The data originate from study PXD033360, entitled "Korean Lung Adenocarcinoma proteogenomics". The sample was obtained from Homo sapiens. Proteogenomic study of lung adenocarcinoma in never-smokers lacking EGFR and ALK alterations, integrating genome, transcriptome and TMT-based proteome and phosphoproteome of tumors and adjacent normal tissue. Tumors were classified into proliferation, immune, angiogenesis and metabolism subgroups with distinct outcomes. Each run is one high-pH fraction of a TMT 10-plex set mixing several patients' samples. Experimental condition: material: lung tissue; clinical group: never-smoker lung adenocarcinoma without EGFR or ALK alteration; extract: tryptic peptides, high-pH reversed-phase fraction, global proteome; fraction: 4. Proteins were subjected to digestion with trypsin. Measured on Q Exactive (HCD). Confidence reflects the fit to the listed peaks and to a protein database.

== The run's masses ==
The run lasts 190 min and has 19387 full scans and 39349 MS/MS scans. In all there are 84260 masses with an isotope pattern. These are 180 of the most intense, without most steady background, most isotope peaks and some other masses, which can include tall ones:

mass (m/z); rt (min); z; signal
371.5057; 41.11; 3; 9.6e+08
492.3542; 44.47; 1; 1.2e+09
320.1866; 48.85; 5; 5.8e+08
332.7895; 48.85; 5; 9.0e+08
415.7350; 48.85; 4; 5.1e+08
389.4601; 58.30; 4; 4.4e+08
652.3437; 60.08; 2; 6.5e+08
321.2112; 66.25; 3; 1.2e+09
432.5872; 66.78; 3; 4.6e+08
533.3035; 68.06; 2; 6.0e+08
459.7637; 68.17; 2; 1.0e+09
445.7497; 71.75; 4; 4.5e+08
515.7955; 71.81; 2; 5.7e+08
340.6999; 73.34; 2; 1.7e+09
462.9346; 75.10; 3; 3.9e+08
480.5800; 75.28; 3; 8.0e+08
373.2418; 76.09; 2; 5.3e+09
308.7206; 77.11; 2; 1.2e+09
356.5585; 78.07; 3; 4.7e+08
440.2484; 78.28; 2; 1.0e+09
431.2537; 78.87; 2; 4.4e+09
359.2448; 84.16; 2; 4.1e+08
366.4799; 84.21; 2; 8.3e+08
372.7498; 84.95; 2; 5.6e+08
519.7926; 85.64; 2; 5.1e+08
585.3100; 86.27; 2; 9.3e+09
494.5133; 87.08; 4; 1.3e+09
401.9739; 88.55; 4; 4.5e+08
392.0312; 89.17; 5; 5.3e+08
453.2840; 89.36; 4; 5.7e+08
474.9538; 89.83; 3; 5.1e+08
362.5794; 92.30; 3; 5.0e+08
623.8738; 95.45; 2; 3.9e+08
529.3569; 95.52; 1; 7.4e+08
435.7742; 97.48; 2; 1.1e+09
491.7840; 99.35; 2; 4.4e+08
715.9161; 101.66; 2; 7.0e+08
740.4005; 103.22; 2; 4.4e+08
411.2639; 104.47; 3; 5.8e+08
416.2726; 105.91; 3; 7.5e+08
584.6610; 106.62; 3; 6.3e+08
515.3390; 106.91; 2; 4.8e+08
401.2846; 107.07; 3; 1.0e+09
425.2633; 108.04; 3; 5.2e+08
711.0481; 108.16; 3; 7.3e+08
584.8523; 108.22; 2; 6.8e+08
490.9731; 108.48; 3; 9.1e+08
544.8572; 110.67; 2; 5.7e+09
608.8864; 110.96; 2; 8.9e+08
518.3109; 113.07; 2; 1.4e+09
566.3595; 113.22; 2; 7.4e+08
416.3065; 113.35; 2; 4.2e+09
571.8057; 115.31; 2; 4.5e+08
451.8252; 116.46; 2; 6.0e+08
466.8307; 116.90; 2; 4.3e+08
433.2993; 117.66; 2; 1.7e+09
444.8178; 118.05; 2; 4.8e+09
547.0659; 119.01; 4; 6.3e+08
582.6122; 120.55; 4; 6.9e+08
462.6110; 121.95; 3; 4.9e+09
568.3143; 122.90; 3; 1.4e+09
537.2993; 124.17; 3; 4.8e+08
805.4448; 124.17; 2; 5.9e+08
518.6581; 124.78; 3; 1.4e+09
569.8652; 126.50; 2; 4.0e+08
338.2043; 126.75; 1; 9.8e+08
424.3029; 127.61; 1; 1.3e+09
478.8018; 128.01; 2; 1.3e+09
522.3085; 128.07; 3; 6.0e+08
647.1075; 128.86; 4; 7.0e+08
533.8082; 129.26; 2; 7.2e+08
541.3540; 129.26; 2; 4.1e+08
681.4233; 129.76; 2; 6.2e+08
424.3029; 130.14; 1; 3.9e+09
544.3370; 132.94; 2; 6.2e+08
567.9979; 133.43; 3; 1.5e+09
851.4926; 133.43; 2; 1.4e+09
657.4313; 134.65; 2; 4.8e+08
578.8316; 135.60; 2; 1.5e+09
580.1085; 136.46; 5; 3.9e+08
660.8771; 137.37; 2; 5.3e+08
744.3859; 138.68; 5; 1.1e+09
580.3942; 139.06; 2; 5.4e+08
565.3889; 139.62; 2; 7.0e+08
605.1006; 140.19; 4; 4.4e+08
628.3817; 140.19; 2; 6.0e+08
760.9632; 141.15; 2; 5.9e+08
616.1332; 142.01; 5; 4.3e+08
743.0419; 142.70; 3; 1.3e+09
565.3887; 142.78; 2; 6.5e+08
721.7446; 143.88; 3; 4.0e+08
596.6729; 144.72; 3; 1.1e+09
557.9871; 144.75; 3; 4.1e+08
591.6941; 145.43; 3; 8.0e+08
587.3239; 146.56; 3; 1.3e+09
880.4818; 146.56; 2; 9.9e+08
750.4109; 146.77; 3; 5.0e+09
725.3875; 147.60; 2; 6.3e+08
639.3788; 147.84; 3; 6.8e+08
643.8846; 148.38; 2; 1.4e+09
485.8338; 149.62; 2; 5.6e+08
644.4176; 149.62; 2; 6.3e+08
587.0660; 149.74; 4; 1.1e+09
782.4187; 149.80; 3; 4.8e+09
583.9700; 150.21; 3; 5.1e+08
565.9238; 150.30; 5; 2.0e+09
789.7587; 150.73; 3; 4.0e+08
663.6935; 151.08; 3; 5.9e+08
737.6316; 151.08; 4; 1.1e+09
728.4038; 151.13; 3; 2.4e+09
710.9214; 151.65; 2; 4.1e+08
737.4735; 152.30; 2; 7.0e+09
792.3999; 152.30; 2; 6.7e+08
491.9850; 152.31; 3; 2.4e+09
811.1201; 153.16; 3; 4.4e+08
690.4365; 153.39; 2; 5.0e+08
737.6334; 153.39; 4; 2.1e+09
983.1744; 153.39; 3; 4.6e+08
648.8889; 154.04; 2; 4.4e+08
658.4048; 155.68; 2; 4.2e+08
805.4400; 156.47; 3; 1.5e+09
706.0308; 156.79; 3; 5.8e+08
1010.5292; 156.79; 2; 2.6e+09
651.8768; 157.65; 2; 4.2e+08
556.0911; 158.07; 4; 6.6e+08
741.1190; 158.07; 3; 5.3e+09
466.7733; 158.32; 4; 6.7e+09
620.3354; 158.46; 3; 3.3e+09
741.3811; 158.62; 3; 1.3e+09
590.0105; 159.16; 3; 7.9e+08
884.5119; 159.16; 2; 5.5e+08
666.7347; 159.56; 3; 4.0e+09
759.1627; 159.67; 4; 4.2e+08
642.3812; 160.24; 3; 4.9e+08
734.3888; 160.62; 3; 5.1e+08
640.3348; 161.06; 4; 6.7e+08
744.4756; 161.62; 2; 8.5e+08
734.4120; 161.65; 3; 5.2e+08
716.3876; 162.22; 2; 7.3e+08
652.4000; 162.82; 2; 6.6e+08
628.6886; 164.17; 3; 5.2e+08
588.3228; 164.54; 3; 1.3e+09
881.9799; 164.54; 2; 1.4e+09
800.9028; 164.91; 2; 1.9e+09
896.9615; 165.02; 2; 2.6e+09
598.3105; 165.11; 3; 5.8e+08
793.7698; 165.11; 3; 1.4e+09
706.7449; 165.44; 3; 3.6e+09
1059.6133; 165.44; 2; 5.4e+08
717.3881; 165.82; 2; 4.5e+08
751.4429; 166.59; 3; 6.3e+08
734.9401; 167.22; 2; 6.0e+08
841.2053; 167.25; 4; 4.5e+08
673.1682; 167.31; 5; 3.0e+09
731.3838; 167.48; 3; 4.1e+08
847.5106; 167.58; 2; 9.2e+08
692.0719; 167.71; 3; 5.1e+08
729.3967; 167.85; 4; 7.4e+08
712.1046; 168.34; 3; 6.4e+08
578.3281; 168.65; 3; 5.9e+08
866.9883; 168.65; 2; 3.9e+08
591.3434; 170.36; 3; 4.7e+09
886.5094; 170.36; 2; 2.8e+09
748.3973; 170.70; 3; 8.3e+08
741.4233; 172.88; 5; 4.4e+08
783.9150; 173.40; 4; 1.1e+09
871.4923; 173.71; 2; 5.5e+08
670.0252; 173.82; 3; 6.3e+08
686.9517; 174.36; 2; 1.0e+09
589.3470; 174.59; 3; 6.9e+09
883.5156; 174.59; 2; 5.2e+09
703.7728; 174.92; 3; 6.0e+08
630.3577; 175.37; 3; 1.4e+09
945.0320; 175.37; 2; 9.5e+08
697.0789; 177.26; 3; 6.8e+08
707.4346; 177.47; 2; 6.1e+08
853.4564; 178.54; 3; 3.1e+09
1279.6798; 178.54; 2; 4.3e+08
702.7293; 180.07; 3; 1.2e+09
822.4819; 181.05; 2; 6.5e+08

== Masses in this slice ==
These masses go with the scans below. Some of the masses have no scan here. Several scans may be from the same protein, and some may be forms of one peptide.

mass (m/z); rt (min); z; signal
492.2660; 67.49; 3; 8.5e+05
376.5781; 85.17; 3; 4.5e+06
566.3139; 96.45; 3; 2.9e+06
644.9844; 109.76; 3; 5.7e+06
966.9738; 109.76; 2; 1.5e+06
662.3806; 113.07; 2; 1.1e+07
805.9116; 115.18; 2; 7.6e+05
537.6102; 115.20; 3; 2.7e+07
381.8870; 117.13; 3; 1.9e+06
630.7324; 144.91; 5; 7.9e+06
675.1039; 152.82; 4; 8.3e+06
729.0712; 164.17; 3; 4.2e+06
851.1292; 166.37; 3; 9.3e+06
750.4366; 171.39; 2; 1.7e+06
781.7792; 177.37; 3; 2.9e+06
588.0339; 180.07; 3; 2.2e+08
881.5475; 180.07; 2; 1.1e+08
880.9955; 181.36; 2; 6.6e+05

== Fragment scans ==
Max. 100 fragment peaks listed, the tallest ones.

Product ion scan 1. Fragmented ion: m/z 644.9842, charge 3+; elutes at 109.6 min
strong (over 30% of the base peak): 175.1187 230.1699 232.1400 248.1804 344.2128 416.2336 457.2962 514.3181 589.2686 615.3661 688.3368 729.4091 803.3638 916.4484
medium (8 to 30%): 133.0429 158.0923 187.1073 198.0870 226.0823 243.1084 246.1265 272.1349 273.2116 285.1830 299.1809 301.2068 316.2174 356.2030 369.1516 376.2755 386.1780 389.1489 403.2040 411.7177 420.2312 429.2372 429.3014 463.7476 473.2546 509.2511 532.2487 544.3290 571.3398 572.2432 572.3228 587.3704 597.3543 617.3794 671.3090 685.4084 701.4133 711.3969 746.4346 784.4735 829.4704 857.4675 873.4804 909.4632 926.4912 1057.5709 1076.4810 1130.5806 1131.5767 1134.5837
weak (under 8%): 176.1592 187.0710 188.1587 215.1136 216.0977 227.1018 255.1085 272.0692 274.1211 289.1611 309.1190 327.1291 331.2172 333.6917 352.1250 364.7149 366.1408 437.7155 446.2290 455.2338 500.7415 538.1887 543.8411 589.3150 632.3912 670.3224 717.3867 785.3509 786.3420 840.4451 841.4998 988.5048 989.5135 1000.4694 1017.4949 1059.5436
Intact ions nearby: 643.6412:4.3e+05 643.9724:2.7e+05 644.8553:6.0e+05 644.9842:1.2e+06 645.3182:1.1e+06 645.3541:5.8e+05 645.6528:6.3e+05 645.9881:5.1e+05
Putative peptide: [+229.1629]-NLGTNQC[+57.0215]LDVGENNR - 0.99
Protein: Polypeptide N-acetylgalactosaminyltransferase 6 (GALNT6, Q8NCL4)
Annotation: 175.1187 [y1] | 289.1611 [y2] | 403.2040 [y3] | 532.2487 [y4] | 589.2686 [y5] | 688.3368 [y6] | 803.3638 [y7] | 916.4484 [y8] | 1076.4810 [y9] | 344.2128 [b1] | 457.2962 [b2] | 514.3181 [b3] | 615.3661 [b4] | 729.4091 [b5] | 857.4675 [b6] | 1017.4949 [b7] | 1130.5806 [b8] | 158.0923 [y1-NH3] | 272.1349 [y2-NH3] | 386.1780 [y3-NH3] | 572.2432 [y5-NH3] | 670.3224 [y6-H2O] | 671.3090 [y6-NH3] | 785.3509 [y7-H2O] | 786.3420 [y7-NH3] | 597.3543 [b4-H2O] | 711.3969 [b5-H2O] | 840.4451 [b6-NH3] | 1000.4694 [b7-NH3] | 316.2174 [a1] | 429.3014 [a2] | 587.3704 [a4] | 701.4133 [a5] | 829.4704 [a6] | 187.0710 [int. GE] | 198.0870 [int. TN-H2O] | 215.1136 [int. NQ-CO] | 216.0977 [int. TN] | 243.1084 [int. NQ] | 246.1265 [int. C[+57.0215]L-CO] | 274.1211 [int. C[+57.0215]L] | 389.1489 [int. C[+57.0215]LD] | 133.0429 [immonium C(cam)] | 230.1699 [whole tag]

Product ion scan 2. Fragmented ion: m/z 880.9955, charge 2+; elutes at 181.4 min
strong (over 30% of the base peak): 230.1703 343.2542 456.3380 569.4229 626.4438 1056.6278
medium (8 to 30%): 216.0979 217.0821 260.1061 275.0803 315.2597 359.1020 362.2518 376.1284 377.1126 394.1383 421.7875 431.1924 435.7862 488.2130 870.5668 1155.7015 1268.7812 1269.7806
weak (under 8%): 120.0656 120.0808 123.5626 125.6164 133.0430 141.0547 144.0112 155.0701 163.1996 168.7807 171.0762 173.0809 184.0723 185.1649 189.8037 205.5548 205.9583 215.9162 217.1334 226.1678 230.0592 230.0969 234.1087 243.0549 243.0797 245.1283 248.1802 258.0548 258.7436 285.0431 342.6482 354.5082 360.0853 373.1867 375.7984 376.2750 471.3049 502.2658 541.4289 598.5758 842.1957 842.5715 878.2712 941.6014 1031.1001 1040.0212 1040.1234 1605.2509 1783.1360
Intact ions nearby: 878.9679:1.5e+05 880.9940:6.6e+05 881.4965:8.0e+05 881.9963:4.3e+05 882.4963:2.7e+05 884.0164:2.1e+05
Putative peptide: [+229.1629]-ILLGPFADVLVC[+57.0215]NT - 0.99
Protein: Protein O-linked-mannose beta-1,4-N-acetylglucosaminyltransferase 2 (POMGNT2, Q8NAT1)
Annotation: 120.0656 [y1] | 234.1087 [y2] | 394.1383 [y3] | 343.2542 [b1] | 456.3380 [b2] | 569.4229 [b3] | 626.4438 [b4] | 870.5668 [b6] | 941.6014 [b7] | 1056.6278 [b8] | 1155.7015 [b9] | 1268.7812 [b10] | 216.0979 [y2-H2O] | 217.0821 [y2-NH3] | 376.1284 [y3-H2O] | 377.1126 [y3-NH3] | 315.2597 [a1] | 541.4289 [a3] | 842.5715 [a6] | 217.1334 [int. PF-CO] | 245.1283 [int. PF] | 260.1061 [int. VC[+57.0215]] | 275.0803 [int. C[+57.0215]N] | 373.1867 [int. GPFA] | 431.1924 [int. PFAD] | 120.0808 [immonium F] | 133.0430 [immonium C(cam)] | 230.1703 [whole tag] | 1269.7806 [b10 isotope]

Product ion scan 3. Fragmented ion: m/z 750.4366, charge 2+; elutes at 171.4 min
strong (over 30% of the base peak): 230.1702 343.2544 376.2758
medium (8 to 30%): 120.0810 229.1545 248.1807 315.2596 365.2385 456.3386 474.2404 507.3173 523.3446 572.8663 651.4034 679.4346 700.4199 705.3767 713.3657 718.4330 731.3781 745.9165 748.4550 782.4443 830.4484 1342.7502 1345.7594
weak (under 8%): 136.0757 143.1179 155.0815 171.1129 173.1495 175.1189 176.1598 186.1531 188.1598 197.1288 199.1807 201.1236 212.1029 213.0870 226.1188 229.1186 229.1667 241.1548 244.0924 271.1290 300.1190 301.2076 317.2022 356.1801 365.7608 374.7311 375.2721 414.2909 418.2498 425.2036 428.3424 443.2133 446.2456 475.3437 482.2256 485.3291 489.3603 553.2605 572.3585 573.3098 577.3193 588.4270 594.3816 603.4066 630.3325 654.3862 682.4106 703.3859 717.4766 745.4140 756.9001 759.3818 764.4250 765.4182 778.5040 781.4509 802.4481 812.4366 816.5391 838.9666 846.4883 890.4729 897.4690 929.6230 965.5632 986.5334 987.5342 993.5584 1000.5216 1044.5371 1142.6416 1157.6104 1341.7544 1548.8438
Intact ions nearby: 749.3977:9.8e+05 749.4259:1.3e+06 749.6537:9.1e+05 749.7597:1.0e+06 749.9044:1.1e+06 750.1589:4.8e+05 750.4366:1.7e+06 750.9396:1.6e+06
Putative peptide: [+229.1629]-LLFDQFMK[+229.1629] - 0.99
Protein: Acyl-coenzyme A thioesterase THEM4 (THEM4, Q5T1C6)
Annotation: 376.2758 [y1] | 507.3173 [y2] | 654.3862 [y3] | 782.4443 [y4] | 897.4690 [y5] | 1044.5371 [y6] | 343.2544 [b1] | 456.3386 [b2] | 603.4066 [b3] | 718.4330 [b4] | 846.4883 [b5] | 993.5584 [b6] | 765.4182 [y4-NH3] | 700.4199 [b4-H2O] | 315.2596 [a1] | 428.3424 [a2] | 965.5632 [a6] | 120.0810 [immonium F] | 230.1702 [whole tag]

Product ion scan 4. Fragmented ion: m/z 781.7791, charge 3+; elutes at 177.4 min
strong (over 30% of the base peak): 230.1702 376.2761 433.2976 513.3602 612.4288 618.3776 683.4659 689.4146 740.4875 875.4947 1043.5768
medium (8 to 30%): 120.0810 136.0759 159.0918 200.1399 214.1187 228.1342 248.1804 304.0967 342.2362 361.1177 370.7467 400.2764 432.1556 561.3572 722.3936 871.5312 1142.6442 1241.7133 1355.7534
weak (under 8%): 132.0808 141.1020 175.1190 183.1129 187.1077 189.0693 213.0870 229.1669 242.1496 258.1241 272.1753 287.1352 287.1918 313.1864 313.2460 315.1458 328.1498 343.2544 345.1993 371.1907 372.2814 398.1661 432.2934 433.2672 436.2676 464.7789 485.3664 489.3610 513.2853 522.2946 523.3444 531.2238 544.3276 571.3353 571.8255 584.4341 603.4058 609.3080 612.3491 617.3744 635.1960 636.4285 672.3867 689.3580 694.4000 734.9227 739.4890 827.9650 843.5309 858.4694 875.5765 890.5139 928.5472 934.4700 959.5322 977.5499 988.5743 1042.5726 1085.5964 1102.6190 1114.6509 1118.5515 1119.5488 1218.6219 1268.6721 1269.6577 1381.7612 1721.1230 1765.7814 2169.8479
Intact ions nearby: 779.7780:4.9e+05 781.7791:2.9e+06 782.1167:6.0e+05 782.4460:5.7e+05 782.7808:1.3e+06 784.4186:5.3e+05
Putative peptide: [+229.1629]-GLLVAGMGDVVNIWAGQGK[+229.1629] - 0.99
Protein: WD repeat-containing protein 46 (WDR46, O15213)
Annotation: 376.2761 [y1] | 433.2976 [y2] | 561.3572 [y3] | 618.3776 [y4] | 689.4146 [y5] | 875.4947 [y6] | 988.5743 [y7] | 1102.6190 [y8] | 287.1918 [b1] | 400.2764 [b2] | 513.3602 [b3] | 612.4288 [b4] | 683.4659 [b5] | 740.4875 [b6] | 871.5312 [b7] | 928.5472 [b8] | 1043.5768 [b9] | 1142.6442 [b10] | 1241.7133 [b11] | 1355.7534 [b12] | 544.3276 [y3-NH3] | 672.3867 [y5-NH3] | 858.4694 [y6-NH3] | 1085.5964 [y8-NH3] | 372.2814 [a2] | 485.3664 [a3] | 584.4341 [a4] | 843.5309 [a7] | 1114.6509 [a10] | 189.0693 [int. GM] | 200.1399 [int. NI-CO] | 214.1187 [int. VN] | 228.1342 [int. NI] | 258.1241 [int. WA] | 304.0967 [int. MGD] | 313.1864 [int. VVN] | 315.1458 [int. WAG] | 361.1177 [int. GMGD] | 371.1907 [int. GDVV] | 513.2853 [int. VNIW] | 159.0918 [immonium W] | 230.1702 [whole tag]

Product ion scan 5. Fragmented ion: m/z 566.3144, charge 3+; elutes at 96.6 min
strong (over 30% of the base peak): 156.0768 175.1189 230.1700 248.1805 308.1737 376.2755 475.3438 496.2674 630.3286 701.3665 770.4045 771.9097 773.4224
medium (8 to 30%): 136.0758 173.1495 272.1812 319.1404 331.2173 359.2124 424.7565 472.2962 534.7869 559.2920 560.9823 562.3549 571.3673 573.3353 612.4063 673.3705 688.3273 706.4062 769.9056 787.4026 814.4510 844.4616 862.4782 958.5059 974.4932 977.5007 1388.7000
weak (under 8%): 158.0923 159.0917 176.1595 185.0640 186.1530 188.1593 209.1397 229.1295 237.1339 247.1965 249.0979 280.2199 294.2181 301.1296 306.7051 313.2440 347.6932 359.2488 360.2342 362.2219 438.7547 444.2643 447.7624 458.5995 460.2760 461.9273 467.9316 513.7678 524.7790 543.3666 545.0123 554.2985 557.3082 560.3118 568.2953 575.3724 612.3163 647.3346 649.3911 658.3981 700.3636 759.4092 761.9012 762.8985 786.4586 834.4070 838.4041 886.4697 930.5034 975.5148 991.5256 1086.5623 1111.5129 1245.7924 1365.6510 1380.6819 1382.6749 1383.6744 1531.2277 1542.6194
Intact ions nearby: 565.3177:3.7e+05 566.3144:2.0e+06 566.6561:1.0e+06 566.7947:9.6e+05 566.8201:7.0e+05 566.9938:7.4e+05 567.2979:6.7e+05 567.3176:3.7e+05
Putative peptide: [+229.1629]-K[+229.1629]C[+57.0215]EDGSWK[+229.1629] - 0.99
Protein: Acyl-coenzyme A thioesterase THEM4 (THEM4, Q5T1C6)
Annotation: 376.2755 [y1] | 562.3549 [y2] | 649.3911 [y3] | 706.4062 [y4] | 294.2181 [b1^2] | 438.7547 [b3^2] | 991.5256 [b4] | 496.2674 [b4^2] | 524.7790 [b5^2] | 568.2953 [b6^2] | 359.2488 [y1-NH3] | 974.4932 [b4-NH3] | 559.2920 [b6-H2O^2] | 560.3118 [precursor-H2O^3] | 159.0917 [immonium W] | 230.1700 [whole tag]
Likely interfering peptide: [+229.1629]-ELVSDANQHVK[+229.1629], charge 3, m/z 566.66; its peaks: 472.2962 [b2] | 475.3438 [y2] | 571.3673 [b3] | 612.4063 [y3] | 658.3981 [b4] | 773.4224 [b5] | 844.4616 [b6] | 958.5059 [b7] | 1086.5623 [b8]

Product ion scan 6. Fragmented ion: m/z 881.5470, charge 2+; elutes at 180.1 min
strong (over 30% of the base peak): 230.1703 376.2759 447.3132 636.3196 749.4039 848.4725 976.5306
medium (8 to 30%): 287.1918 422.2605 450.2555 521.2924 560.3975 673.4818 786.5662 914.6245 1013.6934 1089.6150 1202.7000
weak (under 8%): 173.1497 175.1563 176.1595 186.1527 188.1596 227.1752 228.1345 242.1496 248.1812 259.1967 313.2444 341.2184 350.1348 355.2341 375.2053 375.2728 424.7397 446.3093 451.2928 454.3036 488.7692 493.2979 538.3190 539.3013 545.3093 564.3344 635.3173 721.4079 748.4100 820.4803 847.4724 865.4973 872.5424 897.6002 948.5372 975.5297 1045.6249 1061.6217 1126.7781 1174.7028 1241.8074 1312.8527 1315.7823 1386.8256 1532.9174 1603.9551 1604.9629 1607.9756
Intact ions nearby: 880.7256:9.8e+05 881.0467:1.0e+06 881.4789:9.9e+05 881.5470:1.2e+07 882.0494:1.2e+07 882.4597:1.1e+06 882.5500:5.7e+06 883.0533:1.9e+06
Putative peptide: [+229.1629]-GYADIVQLLLAK[+229.1629] - 0.99
Protein: Osteoclast-stimulating factor 1 (OSTF1, Q92882)
Annotation: 376.2759 [y1] | 447.3132 [y2] | 560.3975 [y3] | 673.4818 [y4] | 786.5662 [y5] | 914.6245 [y6] | 1013.6934 [y7] | 1126.7781 [y8] | 1241.8074 [y9] | 1312.8527 [y10] | 287.1918 [b1] | 450.2555 [b2] | 521.2924 [b3] | 636.3196 [b4] | 749.4039 [b5] | 848.4725 [b6] | 976.5306 [b7] | 1089.6150 [b8] | 1202.7000 [b9] | 1315.7823 [b10] | 1386.8256 [b11] | 897.6002 [y6-NH3] | 259.1967 [a1] | 422.2605 [a2] | 493.2979 [a3] | 721.4079 [a5] | 820.4803 [a6] | 948.5372 [a7] | 1061.6217 [a8] | 1174.7028 [a9] | 872.5424 [precursor-H2O^2] | 227.1752 [int. LL] | 228.1345 [int. VQ] | 242.1496 [int. QL] | 341.2184 [int. IVQ] | 350.1348 [int. YAD] | 355.2341 [int. QLL] | 454.3036 [int. IVQL] | 230.1703 [whole tag]

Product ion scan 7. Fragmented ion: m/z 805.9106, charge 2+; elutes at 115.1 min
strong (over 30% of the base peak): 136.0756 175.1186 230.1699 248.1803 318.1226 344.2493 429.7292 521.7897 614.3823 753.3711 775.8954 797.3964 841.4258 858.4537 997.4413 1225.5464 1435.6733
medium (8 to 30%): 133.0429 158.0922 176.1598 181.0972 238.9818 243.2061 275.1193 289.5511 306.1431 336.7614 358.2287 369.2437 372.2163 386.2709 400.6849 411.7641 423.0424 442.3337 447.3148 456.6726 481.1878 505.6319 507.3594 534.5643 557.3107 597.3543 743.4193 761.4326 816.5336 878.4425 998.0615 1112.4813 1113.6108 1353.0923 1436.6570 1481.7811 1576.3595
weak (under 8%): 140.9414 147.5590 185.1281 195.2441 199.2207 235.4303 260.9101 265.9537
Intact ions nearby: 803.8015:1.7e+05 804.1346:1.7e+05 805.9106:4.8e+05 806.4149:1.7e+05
Putative peptide: [+229.1629]-RLDEDLAAYC[+57.0215]R - 0.99
Protein: 2',3'-cyclic-nucleotide 3'-phosphodiesterase (CNP, P09543)
Annotation: 175.1186 [y1] | 753.3711 [y6] | 997.4413 [y8] | 1225.5464 [y10] | 386.2709 [b1] | 614.3823 [b3] | 743.4193 [b4] | 858.4537 [b5] | 429.7292 [b5^2] | 521.7897 [b7^2] | 1113.6108 [b8] | 557.3107 [b8^2] | 158.0922 [y1-NH3] | 318.1226 [y2-NH3] | 481.1878 [y3-NH3] | 597.3543 [b3-NH3] | 841.4258 [b5-NH3] | 797.3964 [precursor-NH3^2] | 185.1281 [int. LA] | 306.1431 [int. AAY] | 133.0429 [immonium C(cam)] | 136.0756 [immonium Y] | 230.1699 [whole tag]

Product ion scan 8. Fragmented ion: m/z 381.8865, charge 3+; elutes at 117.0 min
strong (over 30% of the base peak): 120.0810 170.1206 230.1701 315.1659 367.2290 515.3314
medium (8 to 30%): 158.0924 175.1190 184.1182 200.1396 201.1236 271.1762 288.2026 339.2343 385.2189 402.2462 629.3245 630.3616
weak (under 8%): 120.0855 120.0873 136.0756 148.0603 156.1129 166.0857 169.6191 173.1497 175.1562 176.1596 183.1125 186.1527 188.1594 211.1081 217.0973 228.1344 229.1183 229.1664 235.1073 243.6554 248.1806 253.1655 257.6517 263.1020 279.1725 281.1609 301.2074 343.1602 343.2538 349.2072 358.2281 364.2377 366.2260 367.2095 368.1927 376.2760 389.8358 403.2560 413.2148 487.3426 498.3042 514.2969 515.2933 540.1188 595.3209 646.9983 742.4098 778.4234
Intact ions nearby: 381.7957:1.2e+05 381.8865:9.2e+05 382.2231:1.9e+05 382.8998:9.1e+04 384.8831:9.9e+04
Putative peptide: [+229.1629]-HFDLNLR - 0.99
Protein: WD repeat-containing protein 46 (WDR46, O15213)
Annotation: 175.1190 [y1] | 288.2026 [y2] | 402.2462 [y3] | 515.3314 [y4] | 630.3616 [y5] | 367.2290 [b1] | 184.1182 [b1^2] | 514.2969 [b2] | 257.6517 [b2^2] | 629.3245 [b3] | 315.1659 [b3^2] | 742.4098 [b4] | 158.0924 [y1-NH3] | 271.1762 [y2-NH3] | 385.2189 [y3-NH3] | 498.3042 [y4-NH3] | 339.2343 [a1] | 200.1396 [int. LN-CO] | 201.1236 [int. DL-CO] | 228.1344 [int. LN] | 229.1183 [int. DL] | 235.1073 [int. FD-CO] | 263.1020 [int. FD] | 343.1602 [int. DLN] | 120.0810 [immonium F] | 230.1701 [whole tag]

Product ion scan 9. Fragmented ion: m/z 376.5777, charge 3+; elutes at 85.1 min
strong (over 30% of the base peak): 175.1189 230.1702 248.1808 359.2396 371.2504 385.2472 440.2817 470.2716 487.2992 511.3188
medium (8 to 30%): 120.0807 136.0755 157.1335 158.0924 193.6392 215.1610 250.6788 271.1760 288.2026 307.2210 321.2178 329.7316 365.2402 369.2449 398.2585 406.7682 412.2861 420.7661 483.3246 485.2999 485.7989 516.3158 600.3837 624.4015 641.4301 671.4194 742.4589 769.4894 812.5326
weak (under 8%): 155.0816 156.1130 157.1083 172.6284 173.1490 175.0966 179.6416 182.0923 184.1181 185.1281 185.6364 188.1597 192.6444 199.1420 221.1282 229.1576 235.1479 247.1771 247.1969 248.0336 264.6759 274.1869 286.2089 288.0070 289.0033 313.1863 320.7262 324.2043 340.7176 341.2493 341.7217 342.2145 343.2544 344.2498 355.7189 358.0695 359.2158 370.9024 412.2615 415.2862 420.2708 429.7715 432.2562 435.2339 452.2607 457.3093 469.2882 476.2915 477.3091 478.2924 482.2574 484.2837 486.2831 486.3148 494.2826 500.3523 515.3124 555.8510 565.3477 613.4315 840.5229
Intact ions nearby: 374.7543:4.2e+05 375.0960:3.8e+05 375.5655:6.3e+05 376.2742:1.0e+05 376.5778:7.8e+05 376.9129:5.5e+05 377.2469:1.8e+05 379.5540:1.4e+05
Putative peptide: [+229.1629]-RAALQALR - 0.99
Protein: Charged multivesicular body protein 4a (CHMP4A, Q9BY43)
Annotation: 175.1189 [y1] | 288.2026 [y2] | 359.2396 [y3] | 487.2992 [y4] | 600.3837 [y5] | 671.4194 [y6] | 742.4589 [y7] | 193.6392 [b1^2] | 457.3093 [b2] | 229.1576 [b2^2] | 264.6759 [b3^2] | 641.4301 [b4] | 321.2178 [b4^2] | 769.4894 [b5] | 385.2472 [b5^2] | 840.5229 [b6] | 420.7661 [b6^2] | 477.3091 [b7^2] | 157.1083 [y1-H2O] | 158.0924 [y1-NH3] | 271.1760 [y2-NH3] | 342.2145 [y3-NH3] | 469.2882 [y4-H2O] | 470.2716 [y4-NH3] | 440.2817 [b2-NH3] | 511.3188 [b3-NH3] | 624.4015 [b4-NH3] | 500.3523 [a3] | 613.4315 [a4] | 812.5326 [a6] | 370.9024 [precursor-NH3^3] | 157.1335 [int. AL-CO] | 185.1281 [int. AL] | 313.1863 [int. ALQ] | 230.1702 [whole tag]

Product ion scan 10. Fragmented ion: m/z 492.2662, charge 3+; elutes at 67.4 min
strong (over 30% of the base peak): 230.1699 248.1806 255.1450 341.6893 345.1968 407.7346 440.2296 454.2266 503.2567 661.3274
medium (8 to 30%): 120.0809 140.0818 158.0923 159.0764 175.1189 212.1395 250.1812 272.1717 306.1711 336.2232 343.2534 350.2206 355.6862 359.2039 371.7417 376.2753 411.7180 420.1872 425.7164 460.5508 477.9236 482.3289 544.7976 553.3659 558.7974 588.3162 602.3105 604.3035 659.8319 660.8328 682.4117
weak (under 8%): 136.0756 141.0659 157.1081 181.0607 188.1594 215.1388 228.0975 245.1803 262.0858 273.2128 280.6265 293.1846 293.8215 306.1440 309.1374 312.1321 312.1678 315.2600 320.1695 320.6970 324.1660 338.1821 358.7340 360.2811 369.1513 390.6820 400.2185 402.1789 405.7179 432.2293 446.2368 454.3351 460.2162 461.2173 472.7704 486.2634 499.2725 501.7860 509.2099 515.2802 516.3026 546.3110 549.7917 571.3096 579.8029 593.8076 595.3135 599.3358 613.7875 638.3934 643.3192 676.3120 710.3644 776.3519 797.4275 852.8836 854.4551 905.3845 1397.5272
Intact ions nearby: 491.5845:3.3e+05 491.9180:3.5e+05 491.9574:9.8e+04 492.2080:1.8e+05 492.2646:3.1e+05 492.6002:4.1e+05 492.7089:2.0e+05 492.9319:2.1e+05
Putative peptide: [+229.1629]-IRAEN[+0.9840]GTGSSPR - 0.99
Protein: Exosome complex component RRP46 (EXOSC5, Q9NQT4)
Annotation: 175.1189 [y1] | 272.1717 [y2] | 359.2039 [y3] | 446.2368 [y4] | 503.2567 [y5] | 604.3035 [y6] | 661.3274 [y7] | 776.3519 [y8] | 343.2534 [b1] | 250.1812 [b2^2] | 350.2206 [b4^2] | 407.7346 [b5^2] | 515.2802 [b8^2] | 558.7974 [b9^2] | 602.3105 [b10^2] | 157.1081 [y1-H2O] | 158.0923 [y1-NH3] | 255.1450 [y2-NH3] | 643.3192 [y7-H2O] | 482.3289 [b2-NH3] | 553.3659 [b3-NH3] | 682.4117 [b4-NH3] | 797.4275 [b5-NH3] | 854.4551 [b6-NH3] | 549.7917 [b9-H2O^2] | 315.2600 [a1] | 486.2634 [precursor-H2O^3] | 230.1699 [whole tag]

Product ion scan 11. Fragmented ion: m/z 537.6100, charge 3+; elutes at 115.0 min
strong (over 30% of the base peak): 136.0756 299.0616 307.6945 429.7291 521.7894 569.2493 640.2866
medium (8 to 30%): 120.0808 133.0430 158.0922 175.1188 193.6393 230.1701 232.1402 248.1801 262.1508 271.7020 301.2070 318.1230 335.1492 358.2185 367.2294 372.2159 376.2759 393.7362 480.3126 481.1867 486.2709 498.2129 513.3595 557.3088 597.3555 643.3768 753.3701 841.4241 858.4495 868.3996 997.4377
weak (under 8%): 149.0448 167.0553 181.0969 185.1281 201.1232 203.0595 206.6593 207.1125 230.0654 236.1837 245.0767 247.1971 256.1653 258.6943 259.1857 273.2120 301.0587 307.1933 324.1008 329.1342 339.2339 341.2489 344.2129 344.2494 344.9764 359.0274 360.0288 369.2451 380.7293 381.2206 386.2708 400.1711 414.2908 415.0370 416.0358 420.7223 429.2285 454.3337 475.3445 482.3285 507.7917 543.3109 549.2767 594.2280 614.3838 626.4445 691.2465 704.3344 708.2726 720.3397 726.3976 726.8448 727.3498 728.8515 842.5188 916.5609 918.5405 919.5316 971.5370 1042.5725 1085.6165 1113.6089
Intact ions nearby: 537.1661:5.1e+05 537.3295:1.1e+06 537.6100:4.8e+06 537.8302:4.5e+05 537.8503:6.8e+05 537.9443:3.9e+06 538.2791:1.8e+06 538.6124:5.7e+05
Same neutral mass as scan 7, in a different charge state and at about the same time. Shared peaks include that scan's b5, b5^2, b7^2, b8, b8^2, y1, y6 and y8.
Putative peptide: [+229.1629]-RLDEDLAAYC[+57.0215]R - 0.99
Protein: 2',3'-cyclic-nucleotide 3'-phosphodiesterase (CNP, P09543)
Annotation: 175.1188 [y1] | 335.1492 [y2] | 498.2129 [y3] | 569.2493 [y4] | 640.2866 [y5] | 753.3701 [y6] | 868.3996 [y7] | 997.4377 [y8] | 386.2708 [b1] | 193.6393 [b1^2] | 614.3838 [b3] | 307.6945 [b3^2] | 372.2159 [b4^2] | 858.4495 [b5] | 429.7291 [b5^2] | 971.5370 [b6] | 486.2709 [b6^2] | 1042.5725 [b7] | 521.7894 [b7^2] | 1113.6089 [b8] | 557.3088 [b8^2] | 158.0922 [y1-NH3] | 318.1230 [y2-NH3] | 481.1867 [y3-NH3] | 482.3285 [b2-NH3] | 597.3555 [b3-NH3] | 726.3976 [b4-NH3] | 841.4241 [b5-NH3] | 420.7223 [b5-H2O^2] | 1085.6165 [a8] | 185.1281 [int. LA] | 245.0767 [int. DE] | 256.1653 [int. LAA] | 324.1008 [int. YC[+57.0215]] | 133.0430 [immonium C(cam)] | 136.0756 [immonium Y] | 230.1701 [whole tag]

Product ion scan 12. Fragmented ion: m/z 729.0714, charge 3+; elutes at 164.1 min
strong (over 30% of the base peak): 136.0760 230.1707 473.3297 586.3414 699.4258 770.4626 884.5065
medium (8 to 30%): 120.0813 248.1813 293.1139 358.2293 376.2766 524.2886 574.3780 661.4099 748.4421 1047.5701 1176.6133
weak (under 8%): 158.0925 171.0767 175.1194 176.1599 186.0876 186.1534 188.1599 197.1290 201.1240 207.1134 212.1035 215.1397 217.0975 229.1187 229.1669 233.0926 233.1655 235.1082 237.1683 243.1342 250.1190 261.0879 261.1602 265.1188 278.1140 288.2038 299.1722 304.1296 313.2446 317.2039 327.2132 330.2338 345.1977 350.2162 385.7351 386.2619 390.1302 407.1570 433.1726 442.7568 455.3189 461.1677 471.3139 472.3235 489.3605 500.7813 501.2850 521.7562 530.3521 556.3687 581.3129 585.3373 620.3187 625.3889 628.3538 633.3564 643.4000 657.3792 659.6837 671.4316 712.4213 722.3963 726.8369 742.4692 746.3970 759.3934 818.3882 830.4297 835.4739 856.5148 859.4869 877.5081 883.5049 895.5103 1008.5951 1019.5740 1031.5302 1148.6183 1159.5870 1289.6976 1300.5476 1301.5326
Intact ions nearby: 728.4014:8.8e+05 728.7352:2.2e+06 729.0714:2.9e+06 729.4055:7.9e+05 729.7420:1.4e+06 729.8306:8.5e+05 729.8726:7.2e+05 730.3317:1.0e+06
Putative peptide: [+229.1629]-QLDIANYELFSSTPK[+229.1629] selected as M+1 - 0.99
Protein: SUN domain-containing ossification factor (SUCO, Q9UBS9)
Annotation: 376.2766 [y1] | 473.3297 [y2] | 237.1683 [y2^2] | 574.3780 [y3] | 661.4099 [y4] | 748.4421 [y5] | 895.5103 [y6] | 1008.5951 [y7] | 358.2293 [b1] | 471.3139 [b2] | 586.3414 [b3] | 699.4258 [b4] | 770.4626 [b5] | 884.5065 [b6] | 1047.5701 [b7] | 1176.6133 [b8] | 1289.6976 [b9] | 455.3189 [y2-H2O] | 556.3687 [y3-H2O] | 643.4000 [y4-H2O] | 877.5081 [y6-H2O] | 1159.5870 [b8-NH3] | 330.2338 [a1] | 671.4316 [a4] | 742.4692 [a5] | 856.5148 [a6] | 1019.5740 [a7] | 1148.6183 [a8] | 158.0925 [int. AN-CO] | 186.0876 [int. AN] | 201.1240 [int. LD-CO] | 207.1134 [int. FS-CO] | 215.1397 [int. EL-CO] | 217.0975 [int. FS-H2O] | 229.1187 [int. LD] | 233.1655 [int. LF-CO] | 235.1082 [int. FS] | 243.1342 [int. EL] | 250.1190 [int. NY-CO] | 261.1602 [int. LF] | 265.1188 [int. YE-CO] | 278.1140 [int. NY] | 293.1139 [int. YE] | 299.1722 [int. IAN] | 407.1570 [int. NYE] | 120.0813 [immonium F] | 136.0760 [immonium Y] | 230.1707 [whole tag]

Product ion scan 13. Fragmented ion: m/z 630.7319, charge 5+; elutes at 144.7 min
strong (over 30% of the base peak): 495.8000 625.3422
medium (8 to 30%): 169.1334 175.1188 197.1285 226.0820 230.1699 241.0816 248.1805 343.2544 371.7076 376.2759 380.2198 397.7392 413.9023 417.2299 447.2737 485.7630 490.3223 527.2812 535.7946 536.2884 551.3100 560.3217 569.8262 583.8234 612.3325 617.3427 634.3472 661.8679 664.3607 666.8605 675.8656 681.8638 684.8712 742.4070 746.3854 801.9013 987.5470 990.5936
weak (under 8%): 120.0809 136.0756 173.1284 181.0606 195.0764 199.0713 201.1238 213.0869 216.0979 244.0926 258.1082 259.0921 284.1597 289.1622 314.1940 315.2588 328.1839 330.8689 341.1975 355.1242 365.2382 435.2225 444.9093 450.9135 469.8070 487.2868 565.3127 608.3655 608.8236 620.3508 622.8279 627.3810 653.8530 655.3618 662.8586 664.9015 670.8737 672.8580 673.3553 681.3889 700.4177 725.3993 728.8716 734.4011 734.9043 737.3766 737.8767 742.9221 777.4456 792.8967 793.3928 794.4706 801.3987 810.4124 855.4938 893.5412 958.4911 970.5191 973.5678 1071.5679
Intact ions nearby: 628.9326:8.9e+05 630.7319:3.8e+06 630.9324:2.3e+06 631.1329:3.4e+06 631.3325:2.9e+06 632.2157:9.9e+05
Putative peptide: [+229.1629]-IFHDLDM[+15.9949]LTTVQEENEPVIYNRAR selected as M+1 - 0.30; alternatively [+229.1629]-IFHDLDMLTTVQEENEP[+15.9949]VIYNRAR selected as M+1 - 0.15
Protein: Serine beta-lactamase-like protein LACTB, mitochondrial (LACTB, P83111), if the peptide is right
Annotation (top candidate): 175.1188 [y1] | 343.2544 [b1] | 490.3223 [b2] | 627.3810 [b3] | 314.1940 [b3^2] | 742.4070 [b4] | 371.7076 [b4^2] | 855.4938 [b5] | 970.5191 [b6] | 485.7630 [b6^2] | 315.2588 [a1] | 120.0809 [immonium F] | 136.0756 [immonium Y] | 230.1699 [whole tag]

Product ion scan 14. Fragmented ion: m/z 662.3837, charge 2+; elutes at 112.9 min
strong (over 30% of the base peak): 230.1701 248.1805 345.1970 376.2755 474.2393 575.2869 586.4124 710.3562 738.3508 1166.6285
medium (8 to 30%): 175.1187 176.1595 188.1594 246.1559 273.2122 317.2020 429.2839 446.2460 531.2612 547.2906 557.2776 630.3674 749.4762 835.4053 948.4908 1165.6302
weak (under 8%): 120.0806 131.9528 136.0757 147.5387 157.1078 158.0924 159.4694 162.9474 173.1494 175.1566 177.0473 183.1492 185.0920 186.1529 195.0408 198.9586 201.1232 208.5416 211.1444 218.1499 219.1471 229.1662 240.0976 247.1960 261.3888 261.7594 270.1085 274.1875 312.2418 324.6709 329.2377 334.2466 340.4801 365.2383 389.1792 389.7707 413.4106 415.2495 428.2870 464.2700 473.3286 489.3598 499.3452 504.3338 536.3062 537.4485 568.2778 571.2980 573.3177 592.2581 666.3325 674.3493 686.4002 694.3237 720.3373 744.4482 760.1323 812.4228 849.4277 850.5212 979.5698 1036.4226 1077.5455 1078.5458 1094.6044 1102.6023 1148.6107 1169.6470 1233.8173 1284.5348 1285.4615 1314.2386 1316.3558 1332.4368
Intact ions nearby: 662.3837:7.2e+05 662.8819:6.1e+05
Putative peptide: [+229.1629]-DETYPIK[+229.1629] - 0.99
Protein: Polypeptide N-acetylgalactosaminyltransferase 6 (GALNT6, Q8NCL4) (or a close relative)
Annotation: 376.2755 [y1] | 489.3598 [y2] | 586.4124 [y3] | 749.4762 [y4] | 850.5212 [y5] | 979.5698 [y6] | 345.1970 [b1] | 474.2393 [b2] | 575.2869 [b3] | 738.3508 [b4] | 835.4053 [b5] | 948.4908 [b6] | 557.2776 [b3-H2O] | 720.3373 [b4-H2O] | 317.2020 [a1] | 446.2460 [a2] | 547.2906 [a3] | 710.3562 [a4] | 183.1492 [int. PI-CO] | 211.1444 [int. PI] | 136.0757 [immonium Y] | 230.1701 [whole tag]

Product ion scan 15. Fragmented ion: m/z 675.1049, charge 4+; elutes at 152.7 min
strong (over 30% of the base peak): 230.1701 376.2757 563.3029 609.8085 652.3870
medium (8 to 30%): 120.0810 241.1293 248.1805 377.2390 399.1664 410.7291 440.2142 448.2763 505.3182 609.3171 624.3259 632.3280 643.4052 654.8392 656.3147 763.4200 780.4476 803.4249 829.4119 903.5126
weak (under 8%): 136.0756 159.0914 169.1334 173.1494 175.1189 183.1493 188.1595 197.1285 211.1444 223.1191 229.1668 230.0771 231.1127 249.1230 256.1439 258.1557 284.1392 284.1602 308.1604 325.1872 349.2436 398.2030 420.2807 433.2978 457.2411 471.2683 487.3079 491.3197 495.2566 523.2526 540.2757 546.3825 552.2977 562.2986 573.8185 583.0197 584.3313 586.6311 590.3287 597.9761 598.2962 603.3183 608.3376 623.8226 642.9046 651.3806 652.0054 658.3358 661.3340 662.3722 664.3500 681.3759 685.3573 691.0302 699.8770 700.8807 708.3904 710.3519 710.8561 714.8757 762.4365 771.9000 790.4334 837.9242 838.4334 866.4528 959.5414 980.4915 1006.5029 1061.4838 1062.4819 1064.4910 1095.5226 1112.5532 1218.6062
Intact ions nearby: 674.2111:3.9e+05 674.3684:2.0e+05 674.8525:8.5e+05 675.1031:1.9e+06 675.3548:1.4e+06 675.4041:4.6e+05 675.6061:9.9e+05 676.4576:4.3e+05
Putative peptide: [+229.1629]-FADTRPWDPLNDM[+15.9949]IQFEK[+229.1629] - 0.90
Protein: Oxysterol-binding protein-related protein 8 (OSBPL8, Q9BZF1)
Annotation: 376.2757 [y1] | 505.3182 [y2] | 652.3870 [y3] | 780.4476 [y4] | 377.2390 [b1] | 448.2763 [b2] | 563.3029 [b3] | 664.3500 [b4] | 410.7291 [b5^2] | 552.2977 [b7^2] | 1218.6062 [b8] | 609.8085 [b8^2] | 658.3358 [b9^2] | 714.8757 [b10^2] | 771.9000 [b11^2] | 829.4119 [b12^2] | 487.3079 [y2-H2O] | 762.4365 [y4-H2O] | 763.4200 [y4-NH3] | 803.4249 [b5-NH3] | 349.2436 [a1] | 420.2807 [a2] | 183.1493 [int. PL-CO] | 211.1444 [int. PL] | 230.0771 [int. ND] | 256.1439 [int. PW-CO] | 258.1557 [int. TR] | 284.1392 [int. PW] | 325.1872 [int. PLN] | 399.1664 [int. PWD] | 440.2142 [int. DPLN] | 120.0810 [immonium F] | 159.0914 [immonium W] | 230.1701 [whole tag]

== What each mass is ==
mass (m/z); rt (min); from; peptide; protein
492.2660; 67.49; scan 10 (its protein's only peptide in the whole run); [+229.1629]-IRAEN[+0.9840]GTGSSPR; EXOSC5 (rests on one peptide)
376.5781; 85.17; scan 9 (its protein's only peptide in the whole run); [+229.1629]-RAALQALR; CHMP4A (rests on one peptide)
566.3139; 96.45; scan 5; [+229.1629]-K[+229.1629]C[+57.0215]EDGSWK[+229.1629]; THEM4
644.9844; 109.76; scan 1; [+229.1629]-NLGTNQC[+57.0215]LDVGENNR; GALNT6
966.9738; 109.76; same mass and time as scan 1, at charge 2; [+229.1629]-NLGTNQC[+57.0215]LDVGENNR; GALNT6
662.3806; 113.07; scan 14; [+229.1629]-DETYPIK[+229.1629]; GALNT6 (or a close relative)
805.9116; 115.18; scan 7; [+229.1629]-RLDEDLAAYC[+57.0215]R; CNP
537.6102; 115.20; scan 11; [+229.1629]-RLDEDLAAYC[+57.0215]R; CNP
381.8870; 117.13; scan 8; [+229.1629]-HFDLNLR; WDR46
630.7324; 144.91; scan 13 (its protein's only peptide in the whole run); [+229.1629]-IFHDLDM[+15.9949]LTTVQEENEPVIYNRAR selected as M+1 (only a guess); LACTB, if the peptide is right (rests on one peptide)
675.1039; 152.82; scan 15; [+229.1629]-FADTRPWDPLNDM[+15.9949]IQFEK[+229.1629]; OSBPL8
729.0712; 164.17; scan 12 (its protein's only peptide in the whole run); [+229.1629]-QLDIANYELFSSTPK[+229.1629] selected as M+1; SUCO (rests on one peptide)
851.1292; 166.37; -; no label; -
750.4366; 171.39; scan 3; [+229.1629]-LLFDQFMK[+229.1629]; THEM4
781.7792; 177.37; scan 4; [+229.1629]-GLLVAGMGDVVNIWAGQGK[+229.1629]; WDR46
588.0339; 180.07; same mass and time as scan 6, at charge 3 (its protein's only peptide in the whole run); [+229.1629]-GYADIVQLLLAK[+229.1629]; OSTF1 (rests on one peptide)
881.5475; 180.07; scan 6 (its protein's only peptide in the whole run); [+229.1629]-GYADIVQLLLAK[+229.1629]; OSTF1 (rests on one peptide)
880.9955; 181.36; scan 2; [+229.1629]-ILLGPFADVLVC[+57.0215]NT; POMGNT2

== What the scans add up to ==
- Scans 1 and 14: 2 peptides of Polypeptide N-acetylgalactosaminyltransferase 6 (GALNT6, Q8NCL4). These scans cover residues 344-350 and 503-517 of its 622 residues. 1 of the peptides could also come from a close relative.
- Scans 3 and 5: 2 peptides of Acyl-coenzyme A thioesterase THEM4 (THEM4, Q5T1C6). These scans cover residues 59-74 of its 240 residues.
- Scans 4 and 8: 2 peptides of WD repeat-containing protein 46 (WDR46, O15213). These scans cover residues 188-194 and 413-431 of its 610 residues.